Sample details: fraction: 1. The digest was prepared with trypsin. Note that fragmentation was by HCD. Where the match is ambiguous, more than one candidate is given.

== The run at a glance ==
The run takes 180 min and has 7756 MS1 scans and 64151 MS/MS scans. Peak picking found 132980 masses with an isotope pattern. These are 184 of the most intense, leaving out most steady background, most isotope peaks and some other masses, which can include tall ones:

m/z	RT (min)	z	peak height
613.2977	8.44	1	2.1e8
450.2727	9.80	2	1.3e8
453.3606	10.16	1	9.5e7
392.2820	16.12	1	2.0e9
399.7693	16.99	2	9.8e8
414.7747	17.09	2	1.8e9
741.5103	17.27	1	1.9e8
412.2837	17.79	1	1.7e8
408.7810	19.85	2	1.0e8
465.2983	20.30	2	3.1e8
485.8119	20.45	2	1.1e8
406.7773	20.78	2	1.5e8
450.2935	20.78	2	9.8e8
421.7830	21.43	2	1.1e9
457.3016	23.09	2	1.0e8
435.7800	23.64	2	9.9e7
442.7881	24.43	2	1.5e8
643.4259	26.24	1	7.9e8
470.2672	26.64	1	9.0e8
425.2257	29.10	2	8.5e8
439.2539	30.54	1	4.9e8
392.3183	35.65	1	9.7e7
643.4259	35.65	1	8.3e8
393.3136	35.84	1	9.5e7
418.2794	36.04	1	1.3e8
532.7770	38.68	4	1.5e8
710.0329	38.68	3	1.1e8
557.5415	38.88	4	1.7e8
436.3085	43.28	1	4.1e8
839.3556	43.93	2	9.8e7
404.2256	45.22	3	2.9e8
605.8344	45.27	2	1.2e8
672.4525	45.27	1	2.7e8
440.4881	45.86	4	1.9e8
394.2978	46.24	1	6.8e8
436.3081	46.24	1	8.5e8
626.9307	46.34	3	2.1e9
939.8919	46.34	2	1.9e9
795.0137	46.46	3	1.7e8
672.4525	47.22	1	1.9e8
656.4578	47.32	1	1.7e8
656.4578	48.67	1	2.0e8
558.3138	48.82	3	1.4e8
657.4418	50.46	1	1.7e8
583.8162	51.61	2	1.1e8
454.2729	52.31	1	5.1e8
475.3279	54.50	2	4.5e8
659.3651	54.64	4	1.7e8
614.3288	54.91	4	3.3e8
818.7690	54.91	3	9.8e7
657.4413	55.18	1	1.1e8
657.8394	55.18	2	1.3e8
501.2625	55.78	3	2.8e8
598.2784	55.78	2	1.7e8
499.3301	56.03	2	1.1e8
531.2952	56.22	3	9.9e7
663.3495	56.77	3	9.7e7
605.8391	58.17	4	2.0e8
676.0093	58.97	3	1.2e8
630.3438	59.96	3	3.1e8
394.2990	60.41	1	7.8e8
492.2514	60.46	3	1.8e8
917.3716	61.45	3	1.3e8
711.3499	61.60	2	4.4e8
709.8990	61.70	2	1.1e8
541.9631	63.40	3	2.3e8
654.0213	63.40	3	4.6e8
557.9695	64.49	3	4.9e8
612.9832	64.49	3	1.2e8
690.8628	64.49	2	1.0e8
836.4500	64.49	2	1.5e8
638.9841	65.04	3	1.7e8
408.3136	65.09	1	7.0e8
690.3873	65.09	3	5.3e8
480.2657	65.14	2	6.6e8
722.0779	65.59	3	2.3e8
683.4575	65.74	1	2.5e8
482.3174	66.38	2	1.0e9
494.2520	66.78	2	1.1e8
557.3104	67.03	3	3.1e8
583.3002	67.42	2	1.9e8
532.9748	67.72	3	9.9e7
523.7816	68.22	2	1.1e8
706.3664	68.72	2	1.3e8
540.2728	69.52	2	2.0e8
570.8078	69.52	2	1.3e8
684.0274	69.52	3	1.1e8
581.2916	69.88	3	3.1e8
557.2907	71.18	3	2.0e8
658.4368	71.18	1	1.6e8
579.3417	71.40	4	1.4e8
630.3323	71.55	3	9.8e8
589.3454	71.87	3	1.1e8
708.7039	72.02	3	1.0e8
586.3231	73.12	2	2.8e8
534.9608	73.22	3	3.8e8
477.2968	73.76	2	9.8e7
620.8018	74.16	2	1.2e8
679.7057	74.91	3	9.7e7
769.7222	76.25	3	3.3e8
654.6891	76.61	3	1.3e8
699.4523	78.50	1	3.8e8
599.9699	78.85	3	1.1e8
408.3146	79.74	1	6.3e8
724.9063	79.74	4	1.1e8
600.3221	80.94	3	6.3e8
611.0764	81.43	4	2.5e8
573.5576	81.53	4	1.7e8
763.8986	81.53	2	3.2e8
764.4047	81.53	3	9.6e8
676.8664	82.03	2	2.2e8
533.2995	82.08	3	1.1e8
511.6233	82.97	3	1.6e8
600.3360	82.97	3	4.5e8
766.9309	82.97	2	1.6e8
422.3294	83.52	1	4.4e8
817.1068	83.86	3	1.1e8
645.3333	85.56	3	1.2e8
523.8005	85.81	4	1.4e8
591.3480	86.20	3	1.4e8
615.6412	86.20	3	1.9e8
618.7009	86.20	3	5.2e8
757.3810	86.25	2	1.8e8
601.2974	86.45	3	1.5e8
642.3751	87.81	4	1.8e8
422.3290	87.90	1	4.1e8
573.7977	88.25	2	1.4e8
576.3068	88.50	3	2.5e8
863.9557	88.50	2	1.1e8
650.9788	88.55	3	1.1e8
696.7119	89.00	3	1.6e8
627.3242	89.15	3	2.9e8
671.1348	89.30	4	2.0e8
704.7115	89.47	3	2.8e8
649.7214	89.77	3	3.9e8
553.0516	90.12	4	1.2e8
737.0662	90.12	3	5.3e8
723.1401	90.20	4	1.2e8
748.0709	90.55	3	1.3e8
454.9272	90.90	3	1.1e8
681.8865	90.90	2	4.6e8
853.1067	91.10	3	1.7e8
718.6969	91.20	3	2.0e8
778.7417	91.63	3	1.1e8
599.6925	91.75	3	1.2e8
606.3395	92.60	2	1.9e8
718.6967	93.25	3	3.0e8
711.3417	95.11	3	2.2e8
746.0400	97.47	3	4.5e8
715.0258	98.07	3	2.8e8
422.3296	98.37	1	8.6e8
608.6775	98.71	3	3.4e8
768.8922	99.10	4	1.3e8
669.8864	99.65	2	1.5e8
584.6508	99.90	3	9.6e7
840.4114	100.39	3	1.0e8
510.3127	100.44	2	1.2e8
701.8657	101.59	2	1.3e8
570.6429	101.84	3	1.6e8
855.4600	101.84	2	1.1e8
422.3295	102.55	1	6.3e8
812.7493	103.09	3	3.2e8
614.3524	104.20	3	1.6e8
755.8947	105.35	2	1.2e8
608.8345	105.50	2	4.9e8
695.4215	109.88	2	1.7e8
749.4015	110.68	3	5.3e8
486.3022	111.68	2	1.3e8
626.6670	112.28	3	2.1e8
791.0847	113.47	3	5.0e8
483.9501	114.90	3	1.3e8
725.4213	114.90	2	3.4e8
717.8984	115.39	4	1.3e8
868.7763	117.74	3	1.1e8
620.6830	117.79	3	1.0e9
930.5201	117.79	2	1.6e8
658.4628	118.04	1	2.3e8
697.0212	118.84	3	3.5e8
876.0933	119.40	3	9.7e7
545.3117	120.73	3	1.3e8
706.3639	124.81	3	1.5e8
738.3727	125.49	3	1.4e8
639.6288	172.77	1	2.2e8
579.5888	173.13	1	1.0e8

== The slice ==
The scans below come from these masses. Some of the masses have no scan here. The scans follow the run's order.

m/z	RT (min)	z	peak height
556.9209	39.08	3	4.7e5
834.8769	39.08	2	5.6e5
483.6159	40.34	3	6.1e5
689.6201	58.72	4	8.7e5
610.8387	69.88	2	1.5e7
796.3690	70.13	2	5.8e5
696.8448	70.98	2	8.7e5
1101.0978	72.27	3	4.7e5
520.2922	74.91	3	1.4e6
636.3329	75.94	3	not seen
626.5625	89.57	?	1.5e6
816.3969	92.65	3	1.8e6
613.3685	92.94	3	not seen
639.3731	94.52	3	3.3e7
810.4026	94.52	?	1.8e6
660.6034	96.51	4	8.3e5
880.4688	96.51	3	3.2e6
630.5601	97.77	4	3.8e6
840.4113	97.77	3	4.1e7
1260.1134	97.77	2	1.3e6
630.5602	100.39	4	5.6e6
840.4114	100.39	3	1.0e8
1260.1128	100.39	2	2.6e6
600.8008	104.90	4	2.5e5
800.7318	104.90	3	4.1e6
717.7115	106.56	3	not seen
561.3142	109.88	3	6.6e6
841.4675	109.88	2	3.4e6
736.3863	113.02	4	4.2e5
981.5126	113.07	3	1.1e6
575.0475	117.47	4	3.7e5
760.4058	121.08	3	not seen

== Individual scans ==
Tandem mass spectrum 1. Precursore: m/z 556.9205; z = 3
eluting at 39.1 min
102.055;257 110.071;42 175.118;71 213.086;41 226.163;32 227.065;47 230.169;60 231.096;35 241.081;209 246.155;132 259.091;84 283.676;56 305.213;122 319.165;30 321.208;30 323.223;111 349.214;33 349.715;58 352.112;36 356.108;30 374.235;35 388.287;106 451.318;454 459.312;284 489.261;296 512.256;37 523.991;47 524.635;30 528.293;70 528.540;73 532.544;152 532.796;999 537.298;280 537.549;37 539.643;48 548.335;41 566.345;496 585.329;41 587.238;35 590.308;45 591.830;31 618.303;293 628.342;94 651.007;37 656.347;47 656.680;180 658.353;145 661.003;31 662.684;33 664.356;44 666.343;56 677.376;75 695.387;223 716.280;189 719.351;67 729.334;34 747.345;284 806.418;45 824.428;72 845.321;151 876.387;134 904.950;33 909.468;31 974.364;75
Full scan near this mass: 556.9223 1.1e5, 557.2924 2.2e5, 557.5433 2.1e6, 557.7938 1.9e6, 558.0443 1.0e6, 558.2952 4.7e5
Call: [TMTpro]-S[Phospho]DEEEEDK[TMTpro], probability 99%
Fragment matches:
imm(E)	102.06
y1++	226.16
y2++	283.68
intact tag	305.21
y1	451.32
b2-H3PO4	489.26
y2-H2O	548.34
y2	566.35
b2	587.24
b3-H3PO4	618.30
y3-H2O	677.38
y3	695.39
b3	716.28
b4-H3PO4	747.35
y4-H2O	806.42
y4	824.43
b4	845.32
b5-H3PO4	876.39
b5	974.36

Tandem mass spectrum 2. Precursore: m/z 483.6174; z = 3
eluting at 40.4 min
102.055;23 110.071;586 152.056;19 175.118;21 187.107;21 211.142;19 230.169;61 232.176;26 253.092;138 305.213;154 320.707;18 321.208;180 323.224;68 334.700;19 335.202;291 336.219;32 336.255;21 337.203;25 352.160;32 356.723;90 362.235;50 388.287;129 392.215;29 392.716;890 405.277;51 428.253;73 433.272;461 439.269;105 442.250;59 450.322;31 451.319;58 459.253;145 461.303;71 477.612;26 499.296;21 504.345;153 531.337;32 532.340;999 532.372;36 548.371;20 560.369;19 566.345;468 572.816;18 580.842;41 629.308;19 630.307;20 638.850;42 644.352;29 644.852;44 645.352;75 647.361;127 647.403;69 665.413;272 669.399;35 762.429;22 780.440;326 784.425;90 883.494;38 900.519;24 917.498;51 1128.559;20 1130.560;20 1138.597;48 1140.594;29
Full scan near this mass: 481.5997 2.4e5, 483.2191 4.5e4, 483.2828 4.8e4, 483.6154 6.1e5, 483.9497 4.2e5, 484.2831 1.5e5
Call: [TMTpro]-GAVHDVK[TMTpro]D, probability 99%
Fragment matches:
imm(H)	110.07
HD internal	253.09
intact tag	305.21
b4++	335.20
VHD internal	352.16
b1	362.24
b5++	392.72
a2	405.28
b2	433.27
b6++	442.25
y5++	459.25
parent-H2O+++	477.61
a3	504.35
b3	532.34
VK[TMTpro] internal	532.37
y2	566.35
y3-H2O	647.40
y3	665.41
b4	669.40
y4-H2O	762.43
y4	780.44
b5	784.43
b6	883.49
y5	917.50

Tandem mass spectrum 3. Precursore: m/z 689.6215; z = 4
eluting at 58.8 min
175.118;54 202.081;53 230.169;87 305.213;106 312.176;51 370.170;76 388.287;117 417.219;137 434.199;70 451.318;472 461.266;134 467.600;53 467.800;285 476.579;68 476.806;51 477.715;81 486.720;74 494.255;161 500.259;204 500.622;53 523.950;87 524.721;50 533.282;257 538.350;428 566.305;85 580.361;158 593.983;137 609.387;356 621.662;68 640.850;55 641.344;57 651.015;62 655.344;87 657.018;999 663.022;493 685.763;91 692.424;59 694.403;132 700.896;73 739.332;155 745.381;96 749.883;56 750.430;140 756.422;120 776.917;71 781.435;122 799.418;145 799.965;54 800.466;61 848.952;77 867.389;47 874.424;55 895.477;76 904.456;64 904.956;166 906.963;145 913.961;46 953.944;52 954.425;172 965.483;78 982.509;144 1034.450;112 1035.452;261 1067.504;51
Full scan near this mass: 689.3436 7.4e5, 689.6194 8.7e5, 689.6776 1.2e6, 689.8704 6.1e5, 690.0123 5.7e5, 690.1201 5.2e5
Call: [TMTpro]-K[TMTpro]SNNHAS[Phospho]AVVTTTM[Oxidation]ASK[TMTpro], probability 60%; or [TMTpro]-K[TMTpro]S[Phospho]NNHASAVVTTTM[Oxidation]ASK[TMTpro], probability 25%; or anything else, probability 15%
Fragment matches, assuming the first:
intact tag	305.21
y1	451.32
b7+++	476.58
b8+++	500.26
b9+++	533.28
y2	538.35
b10+++	566.31
y3	609.39
y4-CH4SO	692.42
b8-H3PO4++	700.90
b8++	749.88
b9-H3PO4++	750.43
y4	756.42
b9++	799.42
b10-H3PO4++	799.97
b10-H3PO4++ M+1	800.47
b10++	848.95

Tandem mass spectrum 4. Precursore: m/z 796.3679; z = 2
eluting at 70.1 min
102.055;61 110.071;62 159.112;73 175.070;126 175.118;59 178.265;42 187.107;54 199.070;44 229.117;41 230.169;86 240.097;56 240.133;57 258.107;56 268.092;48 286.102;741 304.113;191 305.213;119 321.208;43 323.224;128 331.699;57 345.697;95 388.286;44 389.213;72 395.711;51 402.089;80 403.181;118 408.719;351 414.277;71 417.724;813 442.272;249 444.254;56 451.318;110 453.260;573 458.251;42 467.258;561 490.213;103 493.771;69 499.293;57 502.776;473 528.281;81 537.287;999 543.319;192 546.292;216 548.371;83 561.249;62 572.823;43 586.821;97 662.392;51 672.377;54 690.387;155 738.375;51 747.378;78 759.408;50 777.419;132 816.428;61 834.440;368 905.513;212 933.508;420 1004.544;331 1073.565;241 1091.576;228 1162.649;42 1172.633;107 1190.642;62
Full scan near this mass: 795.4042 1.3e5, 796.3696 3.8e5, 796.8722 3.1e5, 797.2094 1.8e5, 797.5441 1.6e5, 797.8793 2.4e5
Call: [TMTpro]-HTFSGVASVES[Phospho]S, probability 70%; or [TMTpro]-HTFSGVASVESS[Phospho], probability 30%
Fragment matches, assuming the first:
imm(E)	102.06
imm(H)	110.07
SV-CO internal	159.11
y2-H3PO4	175.07
SV internal	187.11
VE internal	229.12
y3-H3PO4	304.11
intact tag	305.21
y3	402.09
y4-H3PO4	403.18
a1	414.28
b1	442.27
b6-H2O++	458.25
b6++	467.26
y5-H3PO4	490.21
b7-H2O++	493.77
b7++	502.78
b8-H2O++	537.29
b2	543.32
b8++	546.29
y6-H3PO4	561.25
b9-H2O++	586.82
a3	662.39
b3-H2O	672.38
b3	690.39
parent-H3PO4++	747.38
b4-H2O	759.41
b4	777.42
b5-H2O	816.43
b5	834.44
a6	905.51
b6	933.51
b7	1004.54
b8-H2O	1073.57
b8	1091.58
a9	1162.65
b9-H2O	1172.63
b9	1190.64

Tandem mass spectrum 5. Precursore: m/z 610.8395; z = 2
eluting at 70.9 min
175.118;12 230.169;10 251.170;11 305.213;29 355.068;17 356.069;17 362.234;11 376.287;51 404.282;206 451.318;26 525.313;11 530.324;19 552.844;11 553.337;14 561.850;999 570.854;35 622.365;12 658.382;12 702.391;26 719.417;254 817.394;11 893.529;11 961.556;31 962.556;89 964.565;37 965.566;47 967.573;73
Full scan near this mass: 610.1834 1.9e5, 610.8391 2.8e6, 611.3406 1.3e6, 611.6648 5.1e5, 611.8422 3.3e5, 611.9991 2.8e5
Call: [TMTpro]-VPPPALS[Phospho]R, probability 99%
Fragment matches:
y1	175.12
intact tag	305.21
a1	376.29
b1	404.28
y5-H3PO4	525.31
parent-H3PO4++	561.85
y6-H3PO4	622.37
y7-H3PO4	719.42
y7	817.39

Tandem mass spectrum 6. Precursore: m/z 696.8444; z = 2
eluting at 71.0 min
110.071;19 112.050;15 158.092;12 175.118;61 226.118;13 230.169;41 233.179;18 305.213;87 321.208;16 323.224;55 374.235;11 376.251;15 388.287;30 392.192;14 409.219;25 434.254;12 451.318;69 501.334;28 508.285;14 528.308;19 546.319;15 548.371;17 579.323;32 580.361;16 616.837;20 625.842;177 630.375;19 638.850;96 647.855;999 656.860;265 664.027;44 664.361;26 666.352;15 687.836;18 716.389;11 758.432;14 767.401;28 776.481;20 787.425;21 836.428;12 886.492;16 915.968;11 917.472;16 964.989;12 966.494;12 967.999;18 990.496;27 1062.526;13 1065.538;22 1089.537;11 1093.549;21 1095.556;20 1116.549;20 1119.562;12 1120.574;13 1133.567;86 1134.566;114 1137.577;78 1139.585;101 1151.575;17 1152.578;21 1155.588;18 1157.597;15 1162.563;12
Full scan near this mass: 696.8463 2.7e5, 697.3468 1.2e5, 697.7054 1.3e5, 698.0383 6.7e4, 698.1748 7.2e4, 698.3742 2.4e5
Call: [TMTpro]-PGS[Phospho]TSAVSFR, probability 90%; or [TMTpro]-PGST[Phospho]SAVSFR, probability 5%
Fragment matches, assuming the first:
y1-NH3	158.09
y1	175.12
intact tag	305.21
y3-NH3	392.19
y3	409.22
y4	508.29
b3-H3PO4	528.31
y5	579.32
parent-H3PO4++	647.86
y6	666.35
parent-H2O++	687.84
b5-H3PO4	716.39
y7	767.40
b6-H3PO4	787.43
y8-H3PO4	836.43
b7-H3PO4	886.49

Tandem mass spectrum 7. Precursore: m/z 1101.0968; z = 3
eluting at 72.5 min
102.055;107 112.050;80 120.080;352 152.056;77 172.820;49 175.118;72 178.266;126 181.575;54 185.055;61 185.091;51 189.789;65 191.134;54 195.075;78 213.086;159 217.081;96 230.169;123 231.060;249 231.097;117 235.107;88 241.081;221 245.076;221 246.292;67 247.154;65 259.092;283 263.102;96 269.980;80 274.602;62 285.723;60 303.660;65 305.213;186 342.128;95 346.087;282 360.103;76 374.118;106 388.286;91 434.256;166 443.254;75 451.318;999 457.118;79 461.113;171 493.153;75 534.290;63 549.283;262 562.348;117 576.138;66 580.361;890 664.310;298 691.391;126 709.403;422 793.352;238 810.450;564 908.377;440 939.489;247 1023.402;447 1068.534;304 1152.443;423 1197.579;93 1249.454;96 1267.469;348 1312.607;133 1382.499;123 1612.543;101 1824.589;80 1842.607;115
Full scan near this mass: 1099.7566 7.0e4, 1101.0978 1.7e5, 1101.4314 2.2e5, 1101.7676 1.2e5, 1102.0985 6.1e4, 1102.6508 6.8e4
Call: [TMTpro]-EDDEDDEDDDDDDFDEEETEEK[TMTpro], probability 99%
Fragment matches:
imm(E)	102.06
imm(F)	120.08
ET-H2O internal	213.09
DE-CO internal	217.08
DD internal	231.06
ET internal	231.10
DF-CO internal	235.11
EE-H2O internal	241.08
DE internal	245.08
EE internal	259.09
DF internal	263.10
intact tag	305.21
DDD internal	346.09
DDE internal	360.10
DEE internal	374.12
b1	434.26
y1	451.32
DDDD internal	461.11
DDDF internal	493.15
b2	549.28
y2-H2O	562.35
y2	580.36
b3	664.31
y3-H2O	691.39
y3	709.40
b4	793.35
y4	810.45
b5	908.38
y5	939.49
b6	1023.40
y6	1068.53
b7	1152.44
y7	1197.58
b8-H2O	1249.45
b8	1267.47
y8	1312.61
b9	1382.50
b11	1612.54
b13-H2O	1824.59
b13	1842.61

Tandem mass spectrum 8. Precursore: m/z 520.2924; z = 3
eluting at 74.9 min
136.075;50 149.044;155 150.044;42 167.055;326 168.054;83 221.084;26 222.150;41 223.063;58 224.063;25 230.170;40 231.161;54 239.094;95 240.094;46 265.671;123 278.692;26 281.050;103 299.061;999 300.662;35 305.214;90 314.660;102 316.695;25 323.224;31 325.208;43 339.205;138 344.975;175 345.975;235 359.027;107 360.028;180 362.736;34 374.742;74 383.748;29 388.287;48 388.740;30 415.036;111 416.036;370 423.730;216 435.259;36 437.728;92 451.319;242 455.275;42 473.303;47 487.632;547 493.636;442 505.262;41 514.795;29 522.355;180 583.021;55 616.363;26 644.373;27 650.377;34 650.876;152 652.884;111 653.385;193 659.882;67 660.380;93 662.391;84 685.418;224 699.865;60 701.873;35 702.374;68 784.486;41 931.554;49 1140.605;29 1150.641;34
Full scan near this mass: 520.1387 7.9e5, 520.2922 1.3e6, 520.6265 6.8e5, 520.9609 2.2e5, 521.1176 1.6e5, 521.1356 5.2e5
Call: [TMTpro]-RS[Phospho]FVYAK[TMTpro], probability 99%
Fragment matches:
imm(Y)	136.08
b1++	231.16
b2-H3PO4++	265.67
intact tag	305.21
b2++	314.66
b3-H3PO4++	339.21
b4-H3PO4++	388.74
b4++	437.73
y1	451.32
parent-H3PO4+++	487.63
y2	522.36
y3	685.42
y4	784.49
y5	931.55

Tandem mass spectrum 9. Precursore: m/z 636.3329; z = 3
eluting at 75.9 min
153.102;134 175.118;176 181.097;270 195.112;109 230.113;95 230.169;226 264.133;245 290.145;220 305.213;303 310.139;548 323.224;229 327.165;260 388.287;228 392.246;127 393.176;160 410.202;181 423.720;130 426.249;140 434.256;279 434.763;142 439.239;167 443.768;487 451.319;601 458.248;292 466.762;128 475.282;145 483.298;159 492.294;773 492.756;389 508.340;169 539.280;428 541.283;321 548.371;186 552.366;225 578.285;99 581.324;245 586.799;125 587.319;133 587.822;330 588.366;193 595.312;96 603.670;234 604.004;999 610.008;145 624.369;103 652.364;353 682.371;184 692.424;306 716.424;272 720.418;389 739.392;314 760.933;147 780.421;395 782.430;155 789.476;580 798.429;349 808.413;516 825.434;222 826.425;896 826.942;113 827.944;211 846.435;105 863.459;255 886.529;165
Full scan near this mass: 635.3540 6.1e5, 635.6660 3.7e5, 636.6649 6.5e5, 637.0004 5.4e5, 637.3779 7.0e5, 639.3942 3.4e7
Call: [TMTpro]-EFTGSPPPS[Phospho]ATK[TMTpro], probability 90%
Fragment matches:
intact tag	305.21
FTGS internal	393.18
b1	434.26
y6-H3PO4++	443.77
y1	451.32
y7-H3PO4++	492.29
y6++	492.76
y7++	541.28
y2	552.37
b2	581.32
parent-H3PO4+++	603.67
b3	682.37
y4-H3PO4	692.42
b4	739.39
y5-H3PO4	789.48
a5	798.43
b5-H2O	808.41
b5	826.43
y6-H3PO4	886.53

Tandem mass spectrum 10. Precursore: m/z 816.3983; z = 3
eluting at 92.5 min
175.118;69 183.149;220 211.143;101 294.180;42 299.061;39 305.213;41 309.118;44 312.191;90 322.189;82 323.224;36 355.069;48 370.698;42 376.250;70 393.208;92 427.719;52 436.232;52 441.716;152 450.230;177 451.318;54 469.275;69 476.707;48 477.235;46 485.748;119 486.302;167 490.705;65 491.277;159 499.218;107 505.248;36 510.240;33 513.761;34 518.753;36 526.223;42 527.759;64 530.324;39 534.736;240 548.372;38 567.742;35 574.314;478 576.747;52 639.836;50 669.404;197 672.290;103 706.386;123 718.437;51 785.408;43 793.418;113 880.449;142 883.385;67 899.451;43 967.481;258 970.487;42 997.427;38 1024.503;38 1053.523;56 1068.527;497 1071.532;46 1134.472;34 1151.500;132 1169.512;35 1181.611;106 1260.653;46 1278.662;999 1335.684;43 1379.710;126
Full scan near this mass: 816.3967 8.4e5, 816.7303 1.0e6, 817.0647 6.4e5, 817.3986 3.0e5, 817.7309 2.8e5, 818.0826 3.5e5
Call: [TMTpro]-ADT[Phospho]PNNATPITSSSGYPTLR, probability 99%
Fragment matches:
y1	175.12
PI-CO internal	183.15
PI internal	211.14
TPI-H2O internal	294.18
intact tag	305.21
TPI internal	312.19
b1	376.25
y4-NH3	469.28
y4	486.30
b2	491.28
b3-H3PO4	574.31
y12++	639.84
b3	672.29
y6	706.39
b5-H3PO4	785.41
y7	793.42
y8	880.45
b5	883.39
b6-H3PO4	899.45
y9	967.48
b7-H3PO4	970.49
b6	997.43
y10	1068.53
b8-H3PO4	1071.53
b8-H2O	1151.50
b8	1169.51
y11	1181.61
y12-H2O	1260.65
y12	1278.66
y13	1379.71

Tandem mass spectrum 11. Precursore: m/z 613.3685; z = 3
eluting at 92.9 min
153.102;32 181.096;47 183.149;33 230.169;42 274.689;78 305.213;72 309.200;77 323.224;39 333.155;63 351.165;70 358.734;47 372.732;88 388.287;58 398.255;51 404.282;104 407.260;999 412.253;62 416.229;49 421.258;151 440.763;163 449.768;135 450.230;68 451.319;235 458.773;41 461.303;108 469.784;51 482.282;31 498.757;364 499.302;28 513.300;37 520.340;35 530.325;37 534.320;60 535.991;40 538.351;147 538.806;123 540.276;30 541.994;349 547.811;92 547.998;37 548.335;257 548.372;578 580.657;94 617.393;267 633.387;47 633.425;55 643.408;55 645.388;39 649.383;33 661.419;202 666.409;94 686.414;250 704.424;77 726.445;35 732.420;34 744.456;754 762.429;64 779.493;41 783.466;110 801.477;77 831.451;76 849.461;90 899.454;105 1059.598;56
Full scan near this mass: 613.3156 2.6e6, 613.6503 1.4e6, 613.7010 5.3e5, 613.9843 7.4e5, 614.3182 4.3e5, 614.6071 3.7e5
Call: [TMTpro]-TQVESPLLQSK[TMTpro], probability 90%
Fragment matches:
intact tag	305.21
y1	451.32
y2-H2O	520.34
y7-NH3++	530.33
b2	534.32
y2	538.35
b3	633.39
y3-NH3	649.38
y3	666.41
b4	762.43
y4	779.49
b5-H2O	831.45
b5	849.46
b7	1059.60

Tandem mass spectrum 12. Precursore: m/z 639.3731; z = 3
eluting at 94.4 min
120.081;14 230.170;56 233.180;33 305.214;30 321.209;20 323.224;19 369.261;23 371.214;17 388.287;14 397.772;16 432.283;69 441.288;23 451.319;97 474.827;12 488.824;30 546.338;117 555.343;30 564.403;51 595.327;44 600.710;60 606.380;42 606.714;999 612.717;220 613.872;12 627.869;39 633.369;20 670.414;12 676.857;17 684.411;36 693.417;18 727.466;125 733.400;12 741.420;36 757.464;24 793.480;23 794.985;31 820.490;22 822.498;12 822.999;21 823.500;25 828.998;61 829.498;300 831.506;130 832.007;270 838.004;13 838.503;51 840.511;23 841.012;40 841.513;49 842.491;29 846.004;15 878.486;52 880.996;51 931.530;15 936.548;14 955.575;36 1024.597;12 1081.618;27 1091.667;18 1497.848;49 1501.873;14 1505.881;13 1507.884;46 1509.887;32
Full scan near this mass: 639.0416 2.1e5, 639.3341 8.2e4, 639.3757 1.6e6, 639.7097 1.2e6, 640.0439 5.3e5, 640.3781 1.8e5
Call: [TMTpro]-K[TMTpro]GS[Phospho]LDYLK[TMTpro], probability 99%
Fragment matches:
intact tag	305.21
b1++	369.26
b2++	397.77
b3-H3PO4++	432.28
y1	451.32
b4-H3PO4++	488.82
b5-H3PO4++	546.34
y2	564.40
b5++	595.33
parent-H3PO4+++	606.71
b6-H3PO4++	627.87
parent-H2O+++	633.37
b6++	676.86
b7-H3PO4++	684.41
y3	727.47
b7++	733.40
y4	842.49
y5	955.58
y6-H3PO4	1024.60
y7-H3PO4	1081.62
b5-H3PO4	1091.67

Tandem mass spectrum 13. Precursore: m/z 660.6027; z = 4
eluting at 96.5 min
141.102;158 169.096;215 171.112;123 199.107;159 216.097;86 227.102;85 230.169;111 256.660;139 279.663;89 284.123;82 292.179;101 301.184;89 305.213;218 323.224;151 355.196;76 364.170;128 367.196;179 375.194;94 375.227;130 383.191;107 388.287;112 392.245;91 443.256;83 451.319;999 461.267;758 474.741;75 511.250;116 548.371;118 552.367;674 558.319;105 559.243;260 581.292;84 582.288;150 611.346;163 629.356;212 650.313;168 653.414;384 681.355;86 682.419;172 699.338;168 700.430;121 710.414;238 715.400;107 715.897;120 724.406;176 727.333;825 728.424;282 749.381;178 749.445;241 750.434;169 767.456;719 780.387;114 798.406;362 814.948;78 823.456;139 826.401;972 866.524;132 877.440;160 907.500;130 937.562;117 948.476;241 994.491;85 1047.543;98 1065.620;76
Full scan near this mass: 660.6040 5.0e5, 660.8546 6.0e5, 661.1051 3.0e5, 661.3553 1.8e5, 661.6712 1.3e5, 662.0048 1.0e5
Call: [TMTpro]-SS[Phospho]PAVPAPTPEGVQAVNTTK[TMTpro], probability 98%
Fragment matches:
PA-CO internal	141.10
PA internal	169.10
AV internal	171.11
PT internal	199.11
NT internal	216.10
PE internal	227.10
PEG internal	284.12
intact tag	305.21
PAPT internal	367.20
y4-H2O++	375.23
PEGV internal	383.19
b1	392.25
y1	451.32
b2-H3PO4	461.27
PEGVQ internal	511.25
y2	552.37
b3-H3PO4	558.32
b2	559.24
PTPEGV internal	581.29
PEGVQA internal	582.29
b4-H3PO4	629.36
y3	653.41
a4	699.34
y11-H2O++	715.40
y11-NH3++	715.90
y11++	724.41
b4	727.33
b5-H3PO4	728.42
y4-H2O	749.45
y4-NH3	750.43
y4	767.46
a5	798.41
y13-NH3++	814.95
y13++	823.46
b5	826.40
y5	866.52
y15++	907.50
y6	937.56
b7	994.49
y7	1065.62

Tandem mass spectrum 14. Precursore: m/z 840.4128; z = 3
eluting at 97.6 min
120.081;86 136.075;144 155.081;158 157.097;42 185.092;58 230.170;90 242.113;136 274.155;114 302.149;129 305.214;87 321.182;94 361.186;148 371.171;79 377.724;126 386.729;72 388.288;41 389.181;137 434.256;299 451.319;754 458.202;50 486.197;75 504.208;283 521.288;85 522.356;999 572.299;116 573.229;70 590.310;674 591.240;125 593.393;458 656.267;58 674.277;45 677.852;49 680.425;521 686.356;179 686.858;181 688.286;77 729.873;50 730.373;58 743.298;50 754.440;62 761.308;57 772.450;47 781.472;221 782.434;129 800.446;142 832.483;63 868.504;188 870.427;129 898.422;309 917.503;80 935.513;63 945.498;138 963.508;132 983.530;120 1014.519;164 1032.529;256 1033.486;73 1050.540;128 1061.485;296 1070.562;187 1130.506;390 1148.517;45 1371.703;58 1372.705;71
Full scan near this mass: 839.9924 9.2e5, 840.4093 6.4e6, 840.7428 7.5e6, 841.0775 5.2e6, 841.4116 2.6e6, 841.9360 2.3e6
Call: [TMTpro]-ESS[Phospho]PLYSPGFSDSTSAAK[TMTpro], probability 98%
Fragment matches:
imm(F)	120.08
imm(Y)	136.08
PG internal	155.08
SP-CO internal	157.10
SP internal	185.09
SPG internal	242.11
PGF internal	302.15
intact tag	305.21
SPGF internal	389.18
b1	434.26
y1	451.32
PGFSD internal	504.21
b2	521.29
y2	522.36
b3-H3PO4	590.31
PGFSDS internal	591.24
y3	593.39
y4	680.43
y11++	686.36
y11++ M+1	686.86
b3	688.29
y12++	729.87
y12++ M+1	730.37
y5	781.47
b5-H3PO4	800.45
y6	868.50
a5	870.43
b5	898.42
b6-H3PO4	963.51
y7	983.53
a6	1033.49
b7-H3PO4	1050.54
b6	1061.49
y8	1070.56
b7-H2O	1130.51
b7	1148.52
y11	1371.70
y11 M+1	1372.71

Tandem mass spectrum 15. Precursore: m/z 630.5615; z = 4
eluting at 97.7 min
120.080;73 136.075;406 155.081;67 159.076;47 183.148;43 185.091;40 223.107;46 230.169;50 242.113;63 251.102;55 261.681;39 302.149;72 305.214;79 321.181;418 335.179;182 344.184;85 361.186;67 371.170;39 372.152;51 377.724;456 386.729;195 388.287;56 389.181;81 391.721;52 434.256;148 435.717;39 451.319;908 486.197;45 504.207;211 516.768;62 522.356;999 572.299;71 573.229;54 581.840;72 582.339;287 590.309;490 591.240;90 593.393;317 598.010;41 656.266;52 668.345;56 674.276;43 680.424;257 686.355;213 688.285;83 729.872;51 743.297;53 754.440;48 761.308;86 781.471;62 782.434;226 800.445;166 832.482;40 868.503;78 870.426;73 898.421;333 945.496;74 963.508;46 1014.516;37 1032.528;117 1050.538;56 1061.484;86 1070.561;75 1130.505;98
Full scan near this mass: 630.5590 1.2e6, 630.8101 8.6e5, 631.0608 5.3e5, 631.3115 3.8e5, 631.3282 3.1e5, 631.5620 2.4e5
The same neutral mass as scan 14, in a different charge state and at about the same time. The peaks in common include that scan's y2, y3, y4, y5, y6, y8, y11++ and y12++.
Call: [TMTpro]-ESS[Phospho]PLYSPGFSDSTSAAK[TMTpro], probability 60%; or [TMTpro]-ES[Phospho]SPLYSPGFSDSTSAAK[TMTpro], probability 40%
Fragment matches, assuming the first:
imm(F)	120.08
imm(Y)	136.08
PG internal	155.08
SA internal	159.08
SP internal	185.09
YS-CO internal	223.11
SPG internal	242.11
YS internal	251.10
y2++	261.68
PGF internal	302.15
intact tag	305.21
SPGF internal	389.18
b1	434.26
y1	451.32
PGFSD internal	504.21
y2	522.36
b3-H3PO4	590.31
PGFSDS internal	591.24
y3	593.39
y4	680.42
y11++	686.36
b3	688.29
y12++	729.87
y5	781.47
b5-H3PO4	800.45
y6	868.50
a5	870.43
b5	898.42
b6-H3PO4	963.51
b7-H3PO4	1050.54
b6	1061.48
y8	1070.56
b7-H2O	1130.51

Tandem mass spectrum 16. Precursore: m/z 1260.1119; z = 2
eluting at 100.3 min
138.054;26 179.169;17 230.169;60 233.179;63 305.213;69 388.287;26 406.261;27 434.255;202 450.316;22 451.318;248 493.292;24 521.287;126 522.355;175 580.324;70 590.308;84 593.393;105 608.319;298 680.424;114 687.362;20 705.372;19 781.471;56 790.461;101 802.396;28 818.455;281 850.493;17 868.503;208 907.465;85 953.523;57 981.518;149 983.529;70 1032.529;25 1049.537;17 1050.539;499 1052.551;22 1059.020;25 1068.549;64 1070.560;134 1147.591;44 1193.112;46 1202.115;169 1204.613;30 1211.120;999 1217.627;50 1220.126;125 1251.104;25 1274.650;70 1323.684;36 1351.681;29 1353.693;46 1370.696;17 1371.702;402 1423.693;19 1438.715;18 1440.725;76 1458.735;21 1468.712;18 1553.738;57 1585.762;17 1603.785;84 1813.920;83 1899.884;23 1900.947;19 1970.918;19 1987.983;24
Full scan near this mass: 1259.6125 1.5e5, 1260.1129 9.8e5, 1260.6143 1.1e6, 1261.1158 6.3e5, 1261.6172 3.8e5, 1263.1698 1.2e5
The same neutral mass as scan 14, at another charge, but 3 min later. A modification may sit on another residue here, which would move the fragments between the two sites. Shared peaks include that scan's y2, y3, y4, y5, y6, y7, y8 and y11.
Call: [TMTpro]-ESSPLYS[Phospho]PGFSDSTSAAK[TMTpro], probability 98%
Fragment matches:
intact tag	305.21
a1	406.26
b1	434.26
y1	451.32
a2	493.29
b2	521.29
y2	522.36
a3	580.32
b3-H2O	590.31
y3	593.39
b3	608.32
y4	680.42
b4-H2O	687.36
b4	705.37
y5	781.47
a5	790.46
y13-H3PO4++	802.40
b5	818.46
y6-H2O	850.49
y6	868.50
y15-H3PO4++	907.47
a6	953.52
b6	981.52
y7	983.53
b7-H3PO4	1050.54
y8-H2O	1052.55
y8	1070.56
b8-H3PO4	1147.59
b9-H3PO4	1204.61
parent-H3PO4++	1211.12
y9	1217.63
parent-H2O++	1251.10
y10	1274.65
b10-H3PO4	1351.68
y11-H2O	1353.69
y11	1371.70
b11-H3PO4	1438.72
y12-H3PO4	1440.73
b12-H3PO4	1553.74
y13-H3PO4	1603.79
y15-H3PO4	1813.92
b16-H3PO4	1899.88
y16-H3PO4	1900.95
b17-H3PO4	1970.92
y17-H3PO4	1987.98

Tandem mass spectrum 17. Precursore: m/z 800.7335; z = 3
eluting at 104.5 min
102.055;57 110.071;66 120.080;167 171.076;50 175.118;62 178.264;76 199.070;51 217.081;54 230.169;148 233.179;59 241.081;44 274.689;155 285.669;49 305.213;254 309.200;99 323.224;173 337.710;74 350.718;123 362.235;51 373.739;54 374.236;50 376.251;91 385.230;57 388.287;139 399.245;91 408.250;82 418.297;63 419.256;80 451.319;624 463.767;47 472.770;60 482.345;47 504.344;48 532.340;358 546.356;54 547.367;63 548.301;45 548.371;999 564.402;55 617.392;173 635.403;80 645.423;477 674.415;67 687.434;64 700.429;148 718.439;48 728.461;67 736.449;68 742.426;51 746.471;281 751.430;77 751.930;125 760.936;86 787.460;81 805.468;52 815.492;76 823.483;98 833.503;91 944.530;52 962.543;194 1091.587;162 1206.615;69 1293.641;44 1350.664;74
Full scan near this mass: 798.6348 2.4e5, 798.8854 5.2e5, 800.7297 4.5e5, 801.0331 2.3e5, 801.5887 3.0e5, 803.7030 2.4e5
Call: [TMTpro]-GGLLTSEEDSGFS[Phospho]TSPK[TMTpro], probability 90%
Fragment matches:
imm(E)	102.06
imm(F)	120.08
SE-H2O internal	199.07
SE internal	217.08
y2++	274.69
intact tag	305.21
y3-H2O++	309.20
b1	362.24
b2	419.26
y1	451.32
a3	504.34
b3	532.34
y2	548.37
y3-H2O	617.39
y3	635.40
b4	645.42
y4-H2O	718.44
b5-H2O	728.46
y4	736.45
b5	746.47
y5-H3PO4	805.47
b6-H2O	815.49
b6	833.50
b7-H2O	944.53
b7	962.54
b8	1091.59
b9	1206.62
b10	1293.64
b11	1350.66

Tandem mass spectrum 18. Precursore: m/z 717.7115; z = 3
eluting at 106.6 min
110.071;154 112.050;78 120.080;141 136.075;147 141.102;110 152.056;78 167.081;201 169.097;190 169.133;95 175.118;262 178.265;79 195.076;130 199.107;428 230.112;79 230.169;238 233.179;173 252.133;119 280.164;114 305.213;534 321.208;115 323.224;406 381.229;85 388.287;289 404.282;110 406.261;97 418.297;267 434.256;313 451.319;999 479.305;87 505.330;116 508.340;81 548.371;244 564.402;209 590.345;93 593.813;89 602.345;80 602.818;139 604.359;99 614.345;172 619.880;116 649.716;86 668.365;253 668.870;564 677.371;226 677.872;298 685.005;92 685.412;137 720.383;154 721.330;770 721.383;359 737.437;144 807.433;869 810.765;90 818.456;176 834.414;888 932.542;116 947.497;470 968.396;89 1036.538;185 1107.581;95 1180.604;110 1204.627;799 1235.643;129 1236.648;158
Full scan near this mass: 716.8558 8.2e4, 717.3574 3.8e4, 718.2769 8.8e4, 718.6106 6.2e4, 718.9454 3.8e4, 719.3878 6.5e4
Call: [TMTpro]-GDEDLIPATQPSTYALR, probability 90%
Fragment matches:
imm(Y)	136.08
y1	175.12
intact tag	305.21
y11-H2O++	593.81
y11++	602.82
b4	721.33
y7	807.43
b5	834.41
b6	947.50
y9	1036.54
y10	1107.58
y11	1204.63

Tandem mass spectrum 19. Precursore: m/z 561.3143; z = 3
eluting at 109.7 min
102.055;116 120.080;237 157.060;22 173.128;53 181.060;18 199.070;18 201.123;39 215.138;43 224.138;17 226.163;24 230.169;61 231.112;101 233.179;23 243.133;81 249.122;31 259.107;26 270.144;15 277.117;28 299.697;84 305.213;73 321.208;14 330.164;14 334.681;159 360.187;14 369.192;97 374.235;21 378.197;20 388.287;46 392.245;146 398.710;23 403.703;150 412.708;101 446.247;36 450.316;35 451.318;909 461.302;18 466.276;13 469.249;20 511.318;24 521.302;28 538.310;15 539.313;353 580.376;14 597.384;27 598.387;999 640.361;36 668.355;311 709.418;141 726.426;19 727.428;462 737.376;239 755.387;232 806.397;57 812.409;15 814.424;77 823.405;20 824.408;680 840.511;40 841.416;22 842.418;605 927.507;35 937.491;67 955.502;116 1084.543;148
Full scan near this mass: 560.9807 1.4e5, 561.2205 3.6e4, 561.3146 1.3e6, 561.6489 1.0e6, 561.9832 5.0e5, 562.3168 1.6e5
Call: [TMTpro]-SFESSLEFK[TMTpro], probability 99%
Fragment matches:
imm(E)	102.06
imm(F)	120.08
SL-CO internal	173.13
SL internal	201.12
LE-CO internal	215.14
y1++	226.16
LE internal	243.13
FE-CO internal	249.12
FE-H2O internal	259.11
FE internal	277.12
y2++	299.70
intact tag	305.21
SLE internal	330.16
b1	392.25
y1	451.32
a2	511.32
b2-H2O	521.30
b2	539.31
y2-H2O	580.38
y2	598.39
a3	640.36
b3	668.36
y3-H2O	709.42
y3	727.43
b4-H2O	737.38
b4	755.39
a5	814.42
b5-H2O	824.41
y4	840.51
b5	842.42
a6	927.51
b6-H2O	937.49
b6	955.50
b7	1084.54

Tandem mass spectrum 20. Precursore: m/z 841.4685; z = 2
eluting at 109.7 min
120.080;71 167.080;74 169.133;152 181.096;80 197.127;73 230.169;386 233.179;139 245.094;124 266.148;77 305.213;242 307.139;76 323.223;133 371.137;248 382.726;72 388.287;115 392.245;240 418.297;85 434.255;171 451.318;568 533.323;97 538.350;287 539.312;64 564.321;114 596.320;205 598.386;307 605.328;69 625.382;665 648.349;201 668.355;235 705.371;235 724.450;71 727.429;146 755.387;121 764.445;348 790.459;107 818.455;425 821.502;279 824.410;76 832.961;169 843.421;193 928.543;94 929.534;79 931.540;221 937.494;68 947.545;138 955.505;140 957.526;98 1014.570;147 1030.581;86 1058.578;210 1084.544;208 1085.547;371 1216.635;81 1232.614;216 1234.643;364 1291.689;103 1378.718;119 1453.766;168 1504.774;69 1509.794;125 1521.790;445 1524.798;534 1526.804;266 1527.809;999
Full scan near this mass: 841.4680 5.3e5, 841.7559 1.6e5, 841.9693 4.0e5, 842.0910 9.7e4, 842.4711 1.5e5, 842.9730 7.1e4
Same neutral mass as scan 19, at another charge and at about the same time. Recurring here: scan 19's b2, b3, b4, b6, b7, y1, y2 and y3.
Call: [TMTpro]-SFESSLEFK[TMTpro], probability 99%
Fragment matches:
imm(F)	120.08
intact tag	305.21
b1	392.25
y1	451.32
b2	539.31
y2	598.39
b3	668.36
y3	727.43
b4	755.39
b5-H2O	824.41
b6-H2O	937.49
b6	955.51
y6	1014.57
b7	1084.54

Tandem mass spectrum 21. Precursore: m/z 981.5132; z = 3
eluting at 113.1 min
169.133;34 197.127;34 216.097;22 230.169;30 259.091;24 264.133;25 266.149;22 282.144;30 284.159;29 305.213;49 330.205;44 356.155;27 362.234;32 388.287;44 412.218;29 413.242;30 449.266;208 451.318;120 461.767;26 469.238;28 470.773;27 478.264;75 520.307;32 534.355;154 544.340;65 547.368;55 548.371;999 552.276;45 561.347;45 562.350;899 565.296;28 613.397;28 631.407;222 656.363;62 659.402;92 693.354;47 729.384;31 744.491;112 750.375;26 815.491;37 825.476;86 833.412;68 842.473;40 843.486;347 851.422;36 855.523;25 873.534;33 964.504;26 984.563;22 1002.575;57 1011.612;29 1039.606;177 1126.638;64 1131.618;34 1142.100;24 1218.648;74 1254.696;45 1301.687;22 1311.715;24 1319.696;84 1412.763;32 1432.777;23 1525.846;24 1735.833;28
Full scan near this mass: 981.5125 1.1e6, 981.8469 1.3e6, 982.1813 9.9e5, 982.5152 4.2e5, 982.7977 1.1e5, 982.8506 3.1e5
Call: [TMTpro]-GSLPPSPVSQGTLTSEEELT[Phospho]PK[TMTpro], probability 99%
Fragment matches:
PV-CO internal	169.13
PV internal	197.13
SQ internal	216.10
EE internal	259.09
PPS-H2O internal	264.13
SPV-H2O internal	266.15
PPS internal	282.14
SPV internal	284.16
intact tag	305.21
b1	362.23
PVSQ internal	412.22
b2	449.27
y1	451.32
PVSQG internal	469.24
PPSPV internal	478.26
a3	534.36
b3-H2O	544.34
y2	548.37
b3	562.35
PPSPVS internal	565.30
y3-H3PO4	631.41
b4	659.40
y3	729.38
y4-H3PO4	744.49
a6	815.49
b6-H2O	825.48
y4	842.47
b6	843.49
y5-H3PO4	873.53
y6-H3PO4	1002.58
a8	1011.61
b8	1039.61
b9	1126.64
y7-H3PO4	1131.62
y19-H3PO4++	1142.10
y8-H3PO4	1218.65
b10	1254.70
b11	1311.72
y9-H3PO4	1319.70
b12	1412.76
y10-H3PO4	1432.78
b13	1525.85

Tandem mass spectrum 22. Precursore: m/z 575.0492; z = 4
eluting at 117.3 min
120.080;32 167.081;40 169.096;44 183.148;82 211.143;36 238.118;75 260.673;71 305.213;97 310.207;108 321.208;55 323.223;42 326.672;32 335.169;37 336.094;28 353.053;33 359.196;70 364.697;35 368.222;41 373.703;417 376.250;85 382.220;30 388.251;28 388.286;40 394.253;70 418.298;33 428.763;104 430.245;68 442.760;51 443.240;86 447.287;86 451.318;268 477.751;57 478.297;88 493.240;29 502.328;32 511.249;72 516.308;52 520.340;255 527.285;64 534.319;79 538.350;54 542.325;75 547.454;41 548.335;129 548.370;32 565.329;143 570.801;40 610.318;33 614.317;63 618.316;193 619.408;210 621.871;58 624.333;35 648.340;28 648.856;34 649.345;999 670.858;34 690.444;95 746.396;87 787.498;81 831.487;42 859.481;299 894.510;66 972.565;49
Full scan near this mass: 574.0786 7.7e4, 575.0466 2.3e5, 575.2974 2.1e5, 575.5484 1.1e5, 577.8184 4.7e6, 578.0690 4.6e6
Call: [TMTpro]-AASDPLLSSVS[Phospho]PAVS[Phospho]K[TMTpro], probability 98%
Fragment matches:
PA internal	169.10
PL-CO internal	183.15
PL internal	211.14
y2-H3PO4++	260.67
intact tag	305.21
y3-H3PO4++	310.21
S[Phospho]PA internal	336.09
y3++	359.20
b1	376.25
y5-H3PO4++	394.25
y5++	443.24
b2	447.29
y1	451.32
y6-H3PO4++	477.75
b3-H2O	516.31
y2-H3PO4	520.34
y7-H3PO4++	527.29
b3	534.32
y9-H3PO4++	614.32
y2	618.32
y3-H3PO4	619.41
b4	649.35
y10-H3PO4++	670.86
y4-H3PO4	690.44
b5	746.40
y5-H3PO4	787.50
a6	831.49
b6	859.48
b7	972.57

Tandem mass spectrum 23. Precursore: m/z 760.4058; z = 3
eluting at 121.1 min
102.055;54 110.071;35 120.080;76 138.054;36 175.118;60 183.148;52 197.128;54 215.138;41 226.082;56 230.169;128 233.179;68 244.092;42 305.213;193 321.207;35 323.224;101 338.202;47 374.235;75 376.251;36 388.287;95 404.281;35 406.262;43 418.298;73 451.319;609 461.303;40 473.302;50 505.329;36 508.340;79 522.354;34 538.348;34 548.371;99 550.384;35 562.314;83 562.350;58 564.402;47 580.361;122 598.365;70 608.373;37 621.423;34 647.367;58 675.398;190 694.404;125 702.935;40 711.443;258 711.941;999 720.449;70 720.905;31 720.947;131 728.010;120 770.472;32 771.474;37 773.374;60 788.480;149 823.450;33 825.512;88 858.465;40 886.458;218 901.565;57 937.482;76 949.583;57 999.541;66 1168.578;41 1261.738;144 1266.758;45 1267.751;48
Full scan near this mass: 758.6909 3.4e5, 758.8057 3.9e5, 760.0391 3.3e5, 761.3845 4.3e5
Call: [TMTpro]-TSS[Phospho]LLILTENENEK[TMTpro], probability 50%; or [TMTpro]-TS[Phospho]SLLILTENENEK[TMTpro], probability 45%
Fragment matches, assuming the first:
imm(E)	102.06
intact tag	305.21
b1	406.26
y1	451.32
b3-H3PO4	562.31
y2-H2O	562.35
y2	580.36
b4-H3PO4	675.40
y3	694.40
b4	773.37
b5-H3PO4	788.48
y4	823.45
a5	858.47
b5	886.46
b6-H3PO4	901.57
y5	937.48
b6	999.54

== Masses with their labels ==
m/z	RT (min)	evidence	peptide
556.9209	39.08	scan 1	[TMTpro]-S[Phospho]DEEEEDK[TMTpro]
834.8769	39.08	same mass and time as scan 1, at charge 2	[TMTpro]-S[Phospho]DEEEEDK[TMTpro]
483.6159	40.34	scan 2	[TMTpro]-GAVHDVK[TMTpro]D
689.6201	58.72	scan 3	[TMTpro]-K[TMTpro]SNNHAS[Phospho]AVVTTTM[Oxidation]ASK[TMTpro] (site uncertain)
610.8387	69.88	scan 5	[TMTpro]-VPPPALS[Phospho]R
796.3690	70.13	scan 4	[TMTpro]-HTFSGVASVES[Phospho]S (site uncertain)
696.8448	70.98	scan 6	[TMTpro]-PGS[Phospho]TSAVSFR (site uncertain)
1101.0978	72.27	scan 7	[TMTpro]-EDDEDDEDDDDDDFDEEETEEK[TMTpro]
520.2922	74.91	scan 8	[TMTpro]-RS[Phospho]FVYAK[TMTpro]
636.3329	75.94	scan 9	[TMTpro]-EFTGSPPPS[Phospho]ATK[TMTpro]
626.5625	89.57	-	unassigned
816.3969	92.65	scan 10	[TMTpro]-ADT[Phospho]PNNATPITSSSGYPTLR
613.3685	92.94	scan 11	[TMTpro]-TQVESPLLQSK[TMTpro]
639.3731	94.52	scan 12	[TMTpro]-K[TMTpro]GS[Phospho]LDYLK[TMTpro]
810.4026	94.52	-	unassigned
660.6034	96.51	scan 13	[TMTpro]-SS[Phospho]PAVPAPTPEGVQAVNTTK[TMTpro]
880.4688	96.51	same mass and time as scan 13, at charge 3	[TMTpro]-SS[Phospho]PAVPAPTPEGVQAVNTTK[TMTpro]
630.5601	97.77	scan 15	[TMTpro]-ESS[Phospho]PLYSPGFSDSTSAAK[TMTpro] (site uncertain)
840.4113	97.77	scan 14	[TMTpro]-ESS[Phospho]PLYSPGFSDSTSAAK[TMTpro]
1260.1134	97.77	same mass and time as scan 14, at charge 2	[TMTpro]-ESS[Phospho]PLYSPGFSDSTSAAK[TMTpro]
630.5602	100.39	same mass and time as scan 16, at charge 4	[TMTpro]-ESSPLYS[Phospho]PGFSDSTSAAK[TMTpro]
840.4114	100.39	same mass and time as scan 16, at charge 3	[TMTpro]-ESSPLYS[Phospho]PGFSDSTSAAK[TMTpro]
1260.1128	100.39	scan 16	[TMTpro]-ESSPLYS[Phospho]PGFSDSTSAAK[TMTpro]
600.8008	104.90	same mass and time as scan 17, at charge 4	[TMTpro]-GGLLTSEEDSGFS[Phospho]TSPK[TMTpro]
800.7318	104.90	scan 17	[TMTpro]-GGLLTSEEDSGFS[Phospho]TSPK[TMTpro]
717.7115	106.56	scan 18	[TMTpro]-GDEDLIPATQPSTYALR
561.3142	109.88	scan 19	[TMTpro]-SFESSLEFK[TMTpro]
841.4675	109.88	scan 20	[TMTpro]-SFESSLEFK[TMTpro]
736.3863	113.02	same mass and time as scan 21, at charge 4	[TMTpro]-GSLPPSPVSQGTLTSEEELT[Phospho]PK[TMTpro]
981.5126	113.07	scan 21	[TMTpro]-GSLPPSPVSQGTLTSEEELT[Phospho]PK[TMTpro]
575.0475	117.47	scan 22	[TMTpro]-AASDPLLSSVS[Phospho]PAVS[Phospho]K[TMTpro]
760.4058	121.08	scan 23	[TMTpro]-TSS[Phospho]LLILTENENEK[TMTpro] (site uncertain)